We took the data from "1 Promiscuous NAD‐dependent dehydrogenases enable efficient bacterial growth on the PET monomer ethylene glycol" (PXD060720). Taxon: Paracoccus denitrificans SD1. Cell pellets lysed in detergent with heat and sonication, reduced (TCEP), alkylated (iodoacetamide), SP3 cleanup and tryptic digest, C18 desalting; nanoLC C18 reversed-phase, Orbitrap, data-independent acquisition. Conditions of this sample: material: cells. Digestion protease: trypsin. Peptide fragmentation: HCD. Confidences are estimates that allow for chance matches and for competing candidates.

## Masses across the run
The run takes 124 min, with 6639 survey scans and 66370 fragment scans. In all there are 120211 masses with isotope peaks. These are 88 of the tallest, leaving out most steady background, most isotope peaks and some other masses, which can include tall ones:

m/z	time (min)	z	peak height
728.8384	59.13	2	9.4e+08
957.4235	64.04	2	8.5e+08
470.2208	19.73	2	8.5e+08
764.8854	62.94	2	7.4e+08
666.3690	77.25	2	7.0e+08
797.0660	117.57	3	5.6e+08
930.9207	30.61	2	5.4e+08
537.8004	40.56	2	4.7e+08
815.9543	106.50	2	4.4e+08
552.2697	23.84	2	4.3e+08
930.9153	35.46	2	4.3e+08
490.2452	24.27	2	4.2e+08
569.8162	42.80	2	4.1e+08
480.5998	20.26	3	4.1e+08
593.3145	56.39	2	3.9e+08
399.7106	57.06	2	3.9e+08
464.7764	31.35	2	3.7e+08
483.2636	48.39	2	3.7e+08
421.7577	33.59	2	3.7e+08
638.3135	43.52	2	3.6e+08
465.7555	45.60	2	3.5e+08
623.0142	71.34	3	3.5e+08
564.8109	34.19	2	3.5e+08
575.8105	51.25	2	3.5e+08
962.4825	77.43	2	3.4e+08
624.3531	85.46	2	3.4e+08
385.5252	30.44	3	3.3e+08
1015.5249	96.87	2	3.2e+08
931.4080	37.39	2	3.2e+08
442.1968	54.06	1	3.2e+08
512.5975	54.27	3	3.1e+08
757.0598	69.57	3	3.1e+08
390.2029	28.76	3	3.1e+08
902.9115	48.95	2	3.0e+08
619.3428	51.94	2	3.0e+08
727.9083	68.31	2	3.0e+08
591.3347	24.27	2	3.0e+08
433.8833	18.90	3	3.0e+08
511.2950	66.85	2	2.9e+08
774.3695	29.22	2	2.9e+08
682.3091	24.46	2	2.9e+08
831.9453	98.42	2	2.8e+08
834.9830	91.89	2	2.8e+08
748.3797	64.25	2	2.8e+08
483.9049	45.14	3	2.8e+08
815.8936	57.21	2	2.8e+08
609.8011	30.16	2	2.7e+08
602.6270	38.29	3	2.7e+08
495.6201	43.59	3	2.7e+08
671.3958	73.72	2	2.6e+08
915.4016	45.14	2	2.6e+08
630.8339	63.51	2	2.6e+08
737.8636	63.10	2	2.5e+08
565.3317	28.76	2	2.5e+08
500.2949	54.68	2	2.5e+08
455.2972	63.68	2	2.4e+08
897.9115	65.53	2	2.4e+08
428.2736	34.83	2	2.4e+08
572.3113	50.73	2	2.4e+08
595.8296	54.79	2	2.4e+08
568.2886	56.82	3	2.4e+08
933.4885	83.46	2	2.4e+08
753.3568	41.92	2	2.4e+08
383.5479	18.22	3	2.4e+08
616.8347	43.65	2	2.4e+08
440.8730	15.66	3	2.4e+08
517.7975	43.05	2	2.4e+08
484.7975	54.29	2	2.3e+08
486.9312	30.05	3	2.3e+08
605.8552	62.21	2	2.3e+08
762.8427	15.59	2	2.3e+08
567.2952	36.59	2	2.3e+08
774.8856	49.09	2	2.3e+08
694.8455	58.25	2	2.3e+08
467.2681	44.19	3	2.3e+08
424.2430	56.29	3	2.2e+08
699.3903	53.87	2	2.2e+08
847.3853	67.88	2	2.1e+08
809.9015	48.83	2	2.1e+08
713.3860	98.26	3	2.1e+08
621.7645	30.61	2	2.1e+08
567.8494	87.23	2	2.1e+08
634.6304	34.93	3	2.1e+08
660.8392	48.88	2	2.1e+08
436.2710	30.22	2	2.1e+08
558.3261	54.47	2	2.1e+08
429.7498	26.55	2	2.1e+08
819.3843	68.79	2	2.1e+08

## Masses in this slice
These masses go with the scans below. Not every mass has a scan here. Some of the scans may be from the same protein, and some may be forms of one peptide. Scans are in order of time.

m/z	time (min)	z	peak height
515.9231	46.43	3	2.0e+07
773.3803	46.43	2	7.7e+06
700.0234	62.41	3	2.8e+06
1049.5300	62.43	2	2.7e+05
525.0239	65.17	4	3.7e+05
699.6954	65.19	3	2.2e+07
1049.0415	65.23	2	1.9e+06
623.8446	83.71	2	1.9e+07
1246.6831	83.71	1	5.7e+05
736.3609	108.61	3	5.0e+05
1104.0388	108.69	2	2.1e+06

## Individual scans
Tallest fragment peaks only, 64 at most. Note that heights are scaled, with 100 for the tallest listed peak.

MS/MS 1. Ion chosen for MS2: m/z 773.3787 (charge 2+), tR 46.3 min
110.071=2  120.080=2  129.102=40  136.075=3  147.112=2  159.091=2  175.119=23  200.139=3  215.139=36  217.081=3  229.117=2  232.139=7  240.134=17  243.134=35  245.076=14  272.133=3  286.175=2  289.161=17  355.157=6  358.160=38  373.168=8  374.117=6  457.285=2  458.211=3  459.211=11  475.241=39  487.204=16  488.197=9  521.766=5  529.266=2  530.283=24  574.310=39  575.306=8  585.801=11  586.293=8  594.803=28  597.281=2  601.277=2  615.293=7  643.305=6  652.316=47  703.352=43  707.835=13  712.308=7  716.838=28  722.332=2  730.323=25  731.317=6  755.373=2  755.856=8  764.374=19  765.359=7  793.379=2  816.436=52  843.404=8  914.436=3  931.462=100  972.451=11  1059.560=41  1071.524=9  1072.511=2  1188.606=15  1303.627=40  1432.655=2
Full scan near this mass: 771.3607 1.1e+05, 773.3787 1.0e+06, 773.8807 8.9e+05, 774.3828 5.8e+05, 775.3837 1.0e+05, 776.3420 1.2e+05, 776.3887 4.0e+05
Ion assignments: y(1)+ = 175.119, y(2)+ = 289.161, y(3)+ = 475.241, y(4)+ = 574.310, y(5)+ = 703.352, y(6)+ = 816.436, y(7)+ = 931.462, y(8)+ = 1059.560, y(8)++ = 530.283, y(9)+ = 1188.606, y(9)++ = 594.803, y(10)+ = 1303.627, y(10)++ = 652.316, y(11)++ = 716.838, b(2)+ = 243.134, b(3)+ = 358.160, b(4)+ = 487.204, b(5)+ = 615.293, b(6)+ = 730.323, b(7)+ = 843.404, b(8)+ = 972.451, b(9)+ = 1071.524, y(2)-NH3+ = 272.133, y(3)-NH3+ = 458.211, y(7)-NH3+ = 914.436, y(8)-NH3++ = 521.766, y(9)-H2O++ = 585.801, y(9)-NH3++ = 586.293, y(11)-H2O++ = 707.835, b(5)-H2O+ = 597.281, b(6)-H2O+ = 712.308, a(2)+ = 215.139, a(4)+ = 459.211, precursor-H2O++ = 764.374, int. ED-CO = 217.081, int. DL = 229.117, int. ED = 245.076, int. EDE = 374.117, int. DEKD = 488.197, Imm-W = 159.091
Ranked matches: {"LEDEKDLEVWNR": 0.99}

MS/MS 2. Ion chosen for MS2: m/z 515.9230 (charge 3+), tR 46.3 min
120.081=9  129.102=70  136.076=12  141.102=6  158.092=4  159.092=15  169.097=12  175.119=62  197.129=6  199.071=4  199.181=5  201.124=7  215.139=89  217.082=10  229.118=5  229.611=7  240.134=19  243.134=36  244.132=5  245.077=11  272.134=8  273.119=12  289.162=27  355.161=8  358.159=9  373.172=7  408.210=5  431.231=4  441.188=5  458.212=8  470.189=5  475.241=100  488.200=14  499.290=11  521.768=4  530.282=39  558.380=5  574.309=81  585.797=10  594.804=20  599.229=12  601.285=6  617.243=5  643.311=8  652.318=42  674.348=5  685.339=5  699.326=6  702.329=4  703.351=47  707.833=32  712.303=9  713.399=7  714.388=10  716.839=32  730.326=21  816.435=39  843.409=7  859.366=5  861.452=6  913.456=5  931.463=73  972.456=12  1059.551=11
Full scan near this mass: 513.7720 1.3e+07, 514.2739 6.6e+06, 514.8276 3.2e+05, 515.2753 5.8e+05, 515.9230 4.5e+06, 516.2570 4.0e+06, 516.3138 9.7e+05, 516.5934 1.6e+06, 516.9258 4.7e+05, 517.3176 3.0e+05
Same neutral mass as scan 1, in a different charge state and at about the same time. Shared peaks include scan 1's y(5)+, y(6)+, y(7)+, y(8)+, y(8)++, y(9)++, y(10)++ and y(11)++.
Ion assignments: y(1)+ = 175.119, y(2)+ = 289.162, y(3)+ = 475.241, y(4)+ = 574.309, y(5)+ = 703.351, y(6)+ = 816.435, y(7)+ = 931.463, y(8)+ = 1059.551, y(8)++ = 530.282, y(9)++ = 594.804, y(10)++ = 652.318, y(11)++ = 716.839, b(2)+ = 243.134, b(3)+ = 358.159, b(6)+ = 730.326, b(7)+ = 843.409, b(8)+ = 972.456, y(1)-NH3+ = 158.092, y(2)-NH3+ = 272.134, y(3)-NH3+ = 458.212, y(3)-NH3++ = 229.611, y(5)-H2O+ = 685.339, y(7)-H2O+ = 913.456, y(8)-NH3++ = 521.768, y(9)-H2O++ = 585.797, y(10)-H2O++ = 643.311, y(11)-H2O++ = 707.833, a(2)+ = 215.139, a(6)+ = 702.329, int. DL-CO = 201.124, int. ED-CO = 217.082, int. DL = 229.118, int. KD = 244.132, int. ED = 245.077, int. DEK-H2O = 355.161, int. DEK = 373.172, int. DEKD = 488.200, Imm-W = 159.092
Ranked matches: {"LEDEKDLEVWNR": 0.99}

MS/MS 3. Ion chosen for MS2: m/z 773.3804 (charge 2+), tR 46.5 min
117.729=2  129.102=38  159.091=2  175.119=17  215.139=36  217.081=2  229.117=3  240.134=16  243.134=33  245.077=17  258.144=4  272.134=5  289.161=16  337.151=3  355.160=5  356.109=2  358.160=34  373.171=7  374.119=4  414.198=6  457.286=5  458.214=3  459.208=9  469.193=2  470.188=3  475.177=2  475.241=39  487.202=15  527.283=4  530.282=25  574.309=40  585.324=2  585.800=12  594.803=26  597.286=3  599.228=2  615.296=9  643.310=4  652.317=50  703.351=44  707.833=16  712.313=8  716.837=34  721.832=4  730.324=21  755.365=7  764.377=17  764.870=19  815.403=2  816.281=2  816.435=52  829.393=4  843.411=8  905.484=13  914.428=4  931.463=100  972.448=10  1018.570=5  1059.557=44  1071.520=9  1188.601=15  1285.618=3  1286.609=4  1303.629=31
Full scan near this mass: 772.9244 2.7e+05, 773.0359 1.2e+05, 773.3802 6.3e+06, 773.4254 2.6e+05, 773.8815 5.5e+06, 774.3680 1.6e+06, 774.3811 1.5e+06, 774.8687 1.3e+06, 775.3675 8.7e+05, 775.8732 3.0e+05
The same neutral mass as scan 2, in a different charge state and at about the same time. Recurring here: that scan's y(5)+, y(6)+, y(7)+, y(8)+, y(8)++, y(9)++, y(10)++ and y(11)++.
Ion assignments: y(1)+ = 175.119, y(2)+ = 289.161, y(3)+ = 475.241, y(4)+ = 574.309, y(5)+ = 703.351, y(6)+ = 816.435, y(7)+ = 931.463, y(8)+ = 1059.557, y(8)++ = 530.282, y(9)+ = 1188.601, y(9)++ = 594.803, y(10)+ = 1303.629, y(10)++ = 652.317, y(11)++ = 716.837, b(2)+ = 243.134, b(3)+ = 358.160, b(4)+ = 487.202, b(5)+ = 615.296, b(6)+ = 730.324, b(7)+ = 843.411, b(8)+ = 972.448, b(9)+ = 1071.520, y(2)-NH3+ = 272.134, y(3)-NH3+ = 458.214, y(7)-NH3+ = 914.428, y(9)-H2O++ = 585.800, y(10)-H2O+ = 1285.618, y(10)-NH3+ = 1286.609, y(10)-H2O++ = 643.310, y(11)-H2O++ = 707.833, b(4)-H2O+ = 469.193, b(5)-H2O+ = 597.286, b(6)-H2O+ = 712.313, a(2)+ = 215.139, a(4)+ = 459.208, precursor-H2O++ = 764.377, precursor-NH3++ = 764.870, int. ED-CO = 217.081, int. DL = 229.117, int. EK-H2O = 240.134, int. ED = 245.077, int. EK = 258.144, int. DEK-H2O = 355.160, int. EDE-H2O = 356.109, int. DEK = 373.171, int. EDE = 374.119, Imm-W = 159.091
Ranked matches: {"LEDEKDLEVWNR": 0.99}

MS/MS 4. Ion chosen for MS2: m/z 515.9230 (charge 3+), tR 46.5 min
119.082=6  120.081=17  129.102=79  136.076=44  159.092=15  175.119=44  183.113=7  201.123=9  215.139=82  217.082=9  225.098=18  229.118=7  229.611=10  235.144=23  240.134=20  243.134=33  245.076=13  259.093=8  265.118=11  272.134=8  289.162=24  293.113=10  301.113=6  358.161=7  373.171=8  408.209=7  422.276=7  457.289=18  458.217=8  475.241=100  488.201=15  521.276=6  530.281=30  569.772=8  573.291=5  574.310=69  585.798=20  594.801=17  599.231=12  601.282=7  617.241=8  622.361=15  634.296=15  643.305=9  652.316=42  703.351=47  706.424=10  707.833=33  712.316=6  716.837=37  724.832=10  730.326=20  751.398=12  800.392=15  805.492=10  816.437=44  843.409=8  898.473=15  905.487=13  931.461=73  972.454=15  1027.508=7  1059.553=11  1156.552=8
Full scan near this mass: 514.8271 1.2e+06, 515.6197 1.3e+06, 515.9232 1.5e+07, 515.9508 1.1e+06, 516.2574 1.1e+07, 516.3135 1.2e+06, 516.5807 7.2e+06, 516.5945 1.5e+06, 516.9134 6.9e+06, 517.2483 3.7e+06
The same precursor as scan 2 and at about the same time. Recurring here: scan 2's y(5)+, y(6)+, y(7)+, y(8)+, y(8)++, y(9)++, y(10)++ and y(11)++.
Ion assignments: y(1)+ = 175.119, y(2)+ = 289.162, y(3)+ = 475.241, y(4)+ = 574.310, y(5)+ = 703.351, y(6)+ = 816.437, y(7)+ = 931.461, y(8)+ = 1059.553, y(8)++ = 530.281, y(9)++ = 594.801, y(10)++ = 652.316, y(11)++ = 716.837, b(2)+ = 243.134, b(3)+ = 358.161, b(6)+ = 730.326, b(7)+ = 843.409, b(8)+ = 972.454, y(2)-NH3+ = 272.134, y(3)-NH3+ = 458.217, y(3)-NH3++ = 229.611, y(8)-H2O++ = 521.276, y(9)-H2O++ = 585.798, y(11)-H2O++ = 707.833, b(6)-H2O+ = 712.316, a(2)+ = 215.139, int. DL-CO = 201.123, int. ED-CO = 217.082, int. DL = 229.118, int. ED = 245.076, int. DEK = 373.171, int. DEKD = 488.201, Imm-W = 159.092
Ranked matches: {"LEDEKDLEVWNR": 0.99}
Likely interfering peptide: VYEEEFEAEFKK [z=3] - y(3)+ = 422.276, y(6)+ = 751.398, y(8)+ = 1027.508, y(9)+ = 1156.552

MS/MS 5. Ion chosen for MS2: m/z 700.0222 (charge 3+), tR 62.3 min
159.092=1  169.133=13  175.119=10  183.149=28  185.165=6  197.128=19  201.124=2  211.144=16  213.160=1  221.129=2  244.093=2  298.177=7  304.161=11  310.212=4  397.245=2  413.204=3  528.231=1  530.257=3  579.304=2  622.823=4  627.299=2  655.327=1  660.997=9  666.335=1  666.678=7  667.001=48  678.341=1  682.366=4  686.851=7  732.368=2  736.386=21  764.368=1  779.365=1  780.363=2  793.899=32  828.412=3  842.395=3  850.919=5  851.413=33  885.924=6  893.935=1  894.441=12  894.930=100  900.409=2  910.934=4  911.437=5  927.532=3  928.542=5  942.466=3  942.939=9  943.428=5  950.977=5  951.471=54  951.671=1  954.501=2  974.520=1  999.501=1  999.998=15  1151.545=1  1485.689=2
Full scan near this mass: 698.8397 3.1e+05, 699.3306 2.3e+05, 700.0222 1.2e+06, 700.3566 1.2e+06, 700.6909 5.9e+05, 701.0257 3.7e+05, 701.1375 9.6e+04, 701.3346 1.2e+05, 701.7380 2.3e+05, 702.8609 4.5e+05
Ion assignments: y(1)+ = 175.119, y(2)+ = 304.161, y(4)+ = 530.257, y(9)++ = 579.304, y(10)++ = 622.823, y(11)++ = 686.851, y(12)++ = 736.386, y(13)++ = 793.899, y(14)++ = 851.413, y(15)++ = 894.930, y(16)++ = 951.471, y(17)++ = 999.998, y(17)+++ = 667.001, b(2)+ = 197.128, b(3)+ = 310.212, b(4)+ = 397.245, b(6)+ = 627.299, y(8)-NH3+ = 954.501, y(11)-NH3++ = 678.341, y(15)-H2O++ = 885.924, y(16)-H2O++ = 942.466, a(2)+ = 169.133, int. PL-CO = 183.149, int. LS = 201.124, int. PL = 211.144, int. PLS = 298.177, int. PLSN[Deamidated] = 413.204, int. PLSN[Deamidated]D = 528.231, Imm-W = 159.092
Ranked matches: {"VPLSN[Deamidated]DVQSWATLRPEER": 0.99}

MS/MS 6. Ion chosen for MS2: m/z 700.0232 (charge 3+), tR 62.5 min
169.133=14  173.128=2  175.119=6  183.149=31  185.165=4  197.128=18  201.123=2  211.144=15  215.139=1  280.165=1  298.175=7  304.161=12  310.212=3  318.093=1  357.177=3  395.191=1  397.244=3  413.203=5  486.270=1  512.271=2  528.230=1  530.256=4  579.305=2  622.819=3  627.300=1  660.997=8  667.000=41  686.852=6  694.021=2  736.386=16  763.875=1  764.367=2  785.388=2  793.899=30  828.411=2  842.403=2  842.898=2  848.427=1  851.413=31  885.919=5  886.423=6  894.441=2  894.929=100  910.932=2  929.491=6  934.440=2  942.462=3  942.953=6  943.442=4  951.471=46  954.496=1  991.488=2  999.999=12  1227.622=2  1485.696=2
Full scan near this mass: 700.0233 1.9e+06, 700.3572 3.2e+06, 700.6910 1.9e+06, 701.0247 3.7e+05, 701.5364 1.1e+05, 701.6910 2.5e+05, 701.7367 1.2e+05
The same precursor as scan 5 and at about the same time. Recurring here: scan 5's y(11)++, y(12)++, y(13)++, y(14)++, y(15)++, y(16)++, y(17)++ and y(17)+++.
Ion assignments: y(1)+ = 175.119, y(2)+ = 304.161, y(4)+ = 530.256, y(8)++ = 486.270, y(9)++ = 579.305, y(10)++ = 622.819, y(11)++ = 686.852, y(12)++ = 736.386, y(13)++ = 793.899, y(14)++ = 851.413, y(15)++ = 894.929, y(16)++ = 951.471, y(17)++ = 999.999, y(17)+++ = 667.000, b(2)+ = 197.128, b(3)+ = 310.212, b(4)+ = 397.244, b(5)+ = 512.271, b(6)+ = 627.300, y(8)-NH3+ = 954.496, y(10)-NH3+ = 1227.622, y(13)-NH3++ = 785.388, y(14)-H2O++ = 842.403, y(14)-NH3++ = 842.898, y(15)-H2O++ = 885.919, y(15)-NH3++ = 886.423, y(16)-H2O++ = 942.462, y(16)-NH3++ = 942.953, y(17)-NH3++ = 991.488, a(2)+ = 169.133, precursor-H2O+++ = 694.021, int. LS-CO = 173.128, int. PL-CO = 183.149, int. LS = 201.123, int. PL = 211.144, int. TL = 215.139, int. PLS-H2O = 280.165, int. PLS = 298.175, int. SN[Deamidated]D = 318.093, int. PLSN[Deamidated] = 413.203, int. PLSN[Deamidated]D = 528.230
Ranked matches: {"VPLSN[Deamidated]DVQSWATLRPEER": 0.99}

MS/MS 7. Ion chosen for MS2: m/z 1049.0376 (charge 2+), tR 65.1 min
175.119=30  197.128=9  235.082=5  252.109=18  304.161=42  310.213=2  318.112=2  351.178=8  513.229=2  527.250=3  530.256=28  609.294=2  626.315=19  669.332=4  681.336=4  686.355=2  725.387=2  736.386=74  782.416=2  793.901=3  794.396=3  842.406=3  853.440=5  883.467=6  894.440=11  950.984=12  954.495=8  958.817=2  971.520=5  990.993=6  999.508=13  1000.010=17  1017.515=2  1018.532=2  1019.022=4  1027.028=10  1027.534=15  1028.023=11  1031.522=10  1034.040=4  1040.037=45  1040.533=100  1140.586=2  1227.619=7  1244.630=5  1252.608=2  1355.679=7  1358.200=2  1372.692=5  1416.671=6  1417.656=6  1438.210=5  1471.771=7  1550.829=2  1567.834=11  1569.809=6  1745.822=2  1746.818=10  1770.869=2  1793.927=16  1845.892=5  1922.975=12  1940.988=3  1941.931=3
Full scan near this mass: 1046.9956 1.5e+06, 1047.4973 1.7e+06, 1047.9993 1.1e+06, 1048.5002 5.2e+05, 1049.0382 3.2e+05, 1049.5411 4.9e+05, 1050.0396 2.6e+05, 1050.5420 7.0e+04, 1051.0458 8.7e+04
Against scan 5, this peptide measures about 0.98 Da lighter. Recurring here: that scan's b(2)+, b(3)+, y(1)+, y(2)+, y(4)+, y(12)++ and y(13)++. Moved by the same mass, divided by the ion's charge: that scan's b(6)+ to 626.315, y(15)++ to 894.440, y(16)++ to 950.984, y(17)++ to 999.508.
Ion assignments: y(1)+ = 175.119, y(2)+ = 304.161, y(4)+ = 530.256, y(5)+ = 686.355, y(8)+ = 971.520, y(10)+ = 1244.630, y(11)+ = 1372.692, y(12)+ = 1471.771, y(12)++ = 736.386, y(13)++ = 793.901, y(15)++ = 894.440, y(16)++ = 950.984, y(17)++ = 999.508, b(2)+ = 197.128, b(3)+ = 310.213, b(6)+ = 626.315, b(7)+ = 725.387, b(8)+ = 853.440, b(14)+ = 1567.834, b(16)+ = 1793.927, b(17)+ = 1922.975, y(4)-NH3+ = 513.229, y(5)-NH3+ = 669.332, y(6)-NH3+ = 782.416, y(7)-NH3+ = 883.467, y(8)-NH3+ = 954.495, y(9)-NH3+ = 1140.586, y(10)-NH3+ = 1227.619, y(11)-NH3+ = 1355.679, y(14)-NH3++ = 842.406, y(15)-NH3+ = 1770.869, y(17)-NH3++ = 990.993, b(6)-NH3+ = 609.294, precursor-H2O++ = 1040.037, precursor-NH3++ = 1040.533, int. PLSND = 527.250, y(13)++ iso1 = 794.396, y(17)++ iso1 = 1000.010
Ranked matches: {"VPLSNDVQSWATLRPEER": 0.99}

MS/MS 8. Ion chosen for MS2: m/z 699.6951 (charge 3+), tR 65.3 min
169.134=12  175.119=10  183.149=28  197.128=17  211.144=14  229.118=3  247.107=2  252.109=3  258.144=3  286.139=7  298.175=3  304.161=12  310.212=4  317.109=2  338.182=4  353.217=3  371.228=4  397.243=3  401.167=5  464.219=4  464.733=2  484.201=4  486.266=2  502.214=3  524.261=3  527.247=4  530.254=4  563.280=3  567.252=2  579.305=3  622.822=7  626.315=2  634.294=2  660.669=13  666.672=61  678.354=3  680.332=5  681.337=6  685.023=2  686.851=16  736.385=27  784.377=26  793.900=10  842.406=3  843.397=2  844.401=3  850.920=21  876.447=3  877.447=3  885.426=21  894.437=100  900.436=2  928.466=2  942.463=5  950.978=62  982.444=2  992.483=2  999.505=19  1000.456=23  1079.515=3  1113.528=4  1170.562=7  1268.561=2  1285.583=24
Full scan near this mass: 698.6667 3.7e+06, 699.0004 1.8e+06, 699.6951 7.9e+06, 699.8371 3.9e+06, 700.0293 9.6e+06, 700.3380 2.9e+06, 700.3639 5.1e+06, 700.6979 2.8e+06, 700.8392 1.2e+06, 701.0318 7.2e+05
The same neutral mass as scan 7, in a different charge state and at about the same time. Recurring here: that scan's y(1)+, y(2)+, y(4)+, y(12)++, y(13)++, y(15)++, y(16)++ and y(17)++.
Ion assignments: y(1)+ = 175.119, y(2)+ = 304.161, y(4)+ = 530.254, y(8)++ = 486.266, y(9)++ = 579.305, y(10)++ = 622.822, y(11)++ = 686.851, y(12)++ = 736.385, y(13)++ = 793.900, y(14)++ = 850.920, y(15)++ = 894.437, y(16)++ = 950.978, y(17)++ = 999.505, y(17)+++ = 666.672, b(2)+ = 197.128, b(3)+ = 310.212, b(4)+ = 397.243, b(6)+ = 626.315, y(14)-NH3++ = 842.406, y(15)-H2O++ = 885.426, y(16)-NH3++ = 942.463, a(2)+ = 169.134, int. PL-CO = 183.149, int. PL = 211.144, int. PLS = 298.175, int. SND = 317.109, int. PLSND = 527.247
Ranked matches: {"VPLSNDVQSWATLRPEER": 0.99}
Likely interfering peptide: NHVSEIYTASDAEIVDAMK [z=3] - b(2)+ = 252.109, y(4)+ = 464.219, b(5)+ = 567.252, b(6)+ = 680.332, b(7)+ = 843.397, y(8)+ = 876.447

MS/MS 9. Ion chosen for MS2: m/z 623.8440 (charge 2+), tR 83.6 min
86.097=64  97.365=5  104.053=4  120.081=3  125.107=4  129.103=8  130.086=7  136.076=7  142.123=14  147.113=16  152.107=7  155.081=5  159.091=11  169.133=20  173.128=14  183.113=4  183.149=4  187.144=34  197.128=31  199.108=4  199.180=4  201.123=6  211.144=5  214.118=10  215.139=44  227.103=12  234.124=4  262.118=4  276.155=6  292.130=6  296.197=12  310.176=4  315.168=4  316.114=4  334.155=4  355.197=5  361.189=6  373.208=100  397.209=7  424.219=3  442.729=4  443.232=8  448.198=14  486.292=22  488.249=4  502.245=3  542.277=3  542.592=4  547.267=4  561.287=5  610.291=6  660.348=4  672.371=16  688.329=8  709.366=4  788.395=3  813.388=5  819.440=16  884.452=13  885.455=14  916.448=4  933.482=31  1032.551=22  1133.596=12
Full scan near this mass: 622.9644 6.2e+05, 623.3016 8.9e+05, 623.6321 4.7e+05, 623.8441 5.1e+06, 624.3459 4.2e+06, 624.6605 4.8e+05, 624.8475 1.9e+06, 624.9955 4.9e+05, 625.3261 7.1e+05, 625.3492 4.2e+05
Ion assignments: y(1)+ = 147.113, y(2)+ = 276.155, y(3)+ = 373.208, y(4)+ = 486.292, y(5)+ = 672.371, y(6)+ = 819.440, y(7)+ = 933.482, y(8)+ = 1032.551, y(9)+ = 1133.596, b(2)+ = 215.139, y(1)-H2O+ = 129.103, y(1)-NH3+ = 130.086, y(3)-H2O+ = 355.197, y(7)-NH3+ = 916.448, b(2)-H2O+ = 197.128, b(3)-H2O+ = 296.197, a(2)+ = 187.144, int. TV-CO = 173.128, int. TV-H2O = 183.113, int. LP-CO = 183.149, int. PE-CO = 199.108, int. TV = 201.123, int. LP = 211.144, int. VN = 214.118, int. PE = 227.103, int. NF-CO = 234.124, int. NF = 262.118, int. TVN = 315.168, int. FW = 334.155, int. VNF = 361.189, int. NFW = 448.198, int. VNFW = 547.267, Imm-L/I = 86.097, Imm-F = 120.081, Imm-W = 159.091
Ranked matches: {"LTVNFWLPEK": 0.99}

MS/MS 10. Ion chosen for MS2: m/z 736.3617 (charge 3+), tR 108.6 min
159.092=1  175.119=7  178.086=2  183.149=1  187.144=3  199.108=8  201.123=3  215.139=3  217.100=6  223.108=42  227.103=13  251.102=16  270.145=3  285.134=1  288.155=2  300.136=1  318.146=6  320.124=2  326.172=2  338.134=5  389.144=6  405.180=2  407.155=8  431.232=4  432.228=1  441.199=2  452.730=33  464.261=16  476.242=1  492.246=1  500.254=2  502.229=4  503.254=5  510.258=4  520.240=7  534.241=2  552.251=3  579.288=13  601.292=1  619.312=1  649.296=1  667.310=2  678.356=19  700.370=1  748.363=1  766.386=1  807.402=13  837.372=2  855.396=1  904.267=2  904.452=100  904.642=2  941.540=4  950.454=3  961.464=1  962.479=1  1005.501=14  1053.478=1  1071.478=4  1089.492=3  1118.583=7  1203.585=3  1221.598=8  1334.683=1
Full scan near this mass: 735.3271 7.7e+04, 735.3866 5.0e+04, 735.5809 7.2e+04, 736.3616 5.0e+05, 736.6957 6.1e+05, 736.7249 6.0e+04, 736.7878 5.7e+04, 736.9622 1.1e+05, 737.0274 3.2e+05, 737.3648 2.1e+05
Ion assignments: y(1)+ = 175.119, y(4)+ = 464.261, y(5)+ = 579.288, y(6)+ = 678.356, y(7)+ = 807.402, y(8)+ = 904.452, y(8)++ = 452.730, y(9)+ = 1005.501, y(9)++ = 503.254, y(10)+ = 1118.583, y(11)+ = 1221.598, y(12)+ = 1334.683, b(2)+ = 251.102, b(3)+ = 338.134, b(10)+ = 1089.492, y(11)-H2O+ = 1203.585, b(3)-H2O+ = 320.124, b(4)-H2O+ = 407.155, b(5)-H2O+ = 520.240, b(6)-H2O+ = 667.310, b(8)-H2O+ = 855.396, b(10)-H2O+ = 1071.478, a(2)+ = 223.108, int. TL-CO = 187.144, int. TP = 199.108, int. SI = 201.123, int. TL = 215.139, int. LC = 217.100, int. PE = 227.103, int. SSI-H2O = 270.145, int. SSI = 288.155, int. TLC-H2O = 300.136, int. TLC = 318.146, int. PEV = 326.172, int. STLC = 405.180, int. TLCL = 431.232, int. PEVD = 441.199
Ranked matches: {"SYSSIFSTLCLTPEVDAAFR": 0.90}

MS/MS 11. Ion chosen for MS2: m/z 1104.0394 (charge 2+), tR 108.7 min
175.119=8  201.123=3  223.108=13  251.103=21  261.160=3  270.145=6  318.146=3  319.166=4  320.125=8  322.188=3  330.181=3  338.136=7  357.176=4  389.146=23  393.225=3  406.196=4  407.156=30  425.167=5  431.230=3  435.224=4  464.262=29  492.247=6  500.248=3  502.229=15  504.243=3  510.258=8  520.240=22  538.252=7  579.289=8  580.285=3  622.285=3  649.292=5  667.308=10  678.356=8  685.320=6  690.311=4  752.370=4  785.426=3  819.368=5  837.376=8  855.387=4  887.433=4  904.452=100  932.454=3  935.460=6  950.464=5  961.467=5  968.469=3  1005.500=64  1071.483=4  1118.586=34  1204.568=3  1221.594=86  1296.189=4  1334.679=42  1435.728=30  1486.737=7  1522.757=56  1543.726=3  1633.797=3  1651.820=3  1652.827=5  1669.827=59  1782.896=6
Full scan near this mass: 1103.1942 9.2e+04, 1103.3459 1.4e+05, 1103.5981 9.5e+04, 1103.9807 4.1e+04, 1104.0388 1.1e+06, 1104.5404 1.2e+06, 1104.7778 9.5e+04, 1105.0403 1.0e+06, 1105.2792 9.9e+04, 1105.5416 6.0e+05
Same neutral mass as scan 10, at another charge and at about the same time. The peaks in common include that scan's y(4)+, y(5)+, y(6)+, y(8)+, y(9)+, y(10)+, y(11)+ and y(12)+.
Ion assignments: y(1)+ = 175.119, y(2)+ = 322.188, y(3)+ = 393.225, y(4)+ = 464.262, y(5)+ = 579.289, y(6)+ = 678.356, y(8)+ = 904.452, y(9)+ = 1005.500, y(10)+ = 1118.586, y(11)+ = 1221.594, y(12)+ = 1334.679, y(13)+ = 1435.728, y(14)+ = 1522.757, y(15)+ = 1669.827, y(16)+ = 1782.896, b(2)+ = 251.103, b(3)+ = 338.136, b(4)+ = 425.167, b(5)+ = 538.252, b(6)+ = 685.320, y(8)-NH3+ = 887.433, y(11)-NH3+ = 1204.568, y(15)-H2O+ = 1651.820, b(3)-H2O+ = 320.125, b(4)-H2O+ = 407.156, b(5)-H2O+ = 520.240, b(6)-H2O+ = 667.308, b(8)-H2O+ = 855.387, b(9)-H2O+ = 968.469, b(10)-H2O+ = 1071.483, a(2)+ = 223.108, a(5)+ = 510.258, int. SI = 201.123, int. IF = 261.160, int. TLC = 318.146, int. VDAA = 357.176, int. TLCL = 431.230, int. SSIF = 435.224, y(15)-H2O+ iso1 = 1652.827
Ranked matches: {"SYSSIFSTLCLTPEVDAAFR": 0.90}

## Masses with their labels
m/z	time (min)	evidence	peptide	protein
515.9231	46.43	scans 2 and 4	LEDEKDLEVWNR	Ribonucleoside-diphosphate reductase subunit beta (A1BA98)
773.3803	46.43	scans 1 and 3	LEDEKDLEVWNR	Ribonucleoside-diphosphate reductase subunit beta (A1BA98)
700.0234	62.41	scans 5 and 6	VPLSN[Deamidated]DVQSWATLRPEER	Ribonucleoside-diphosphate reductase subunit beta (A1BA98)
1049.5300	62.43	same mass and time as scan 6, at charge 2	VPLSN[Deamidated]DVQSWATLRPEER	Ribonucleoside-diphosphate reductase subunit beta (A1BA98)
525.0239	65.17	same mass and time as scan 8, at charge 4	VPLSNDVQSWATLRPEER	Ribonucleoside-diphosphate reductase subunit beta (A1BA98)
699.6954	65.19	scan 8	VPLSNDVQSWATLRPEER	Ribonucleoside-diphosphate reductase subunit beta (A1BA98)
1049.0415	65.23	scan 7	VPLSNDVQSWATLRPEER	Ribonucleoside-diphosphate reductase subunit beta (A1BA98)
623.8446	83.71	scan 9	LTVNFWLPEK	Ribonucleoside-diphosphate reductase subunit beta (A1BA98)
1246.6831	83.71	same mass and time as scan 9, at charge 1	LTVNFWLPEK	Ribonucleoside-diphosphate reductase subunit beta (A1BA98)
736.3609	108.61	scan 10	SYSSIFSTLCLTPEVDAAFR	Ribonucleoside-diphosphate reductase subunit beta (A1BA98)
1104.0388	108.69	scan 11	SYSSIFSTLCLTPEVDAAFR	Ribonucleoside-diphosphate reductase subunit beta (A1BA98)

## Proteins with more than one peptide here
- Scans 1, 2, 3, 4, 5, 6, 7, 8, 9, 10 and 11: 4 peptides of Ribonucleoside-diphosphate reductase subunit beta (Pden_4378, A1BA98). These scans cover residues 24-63 and 114-133 of its 329 residues.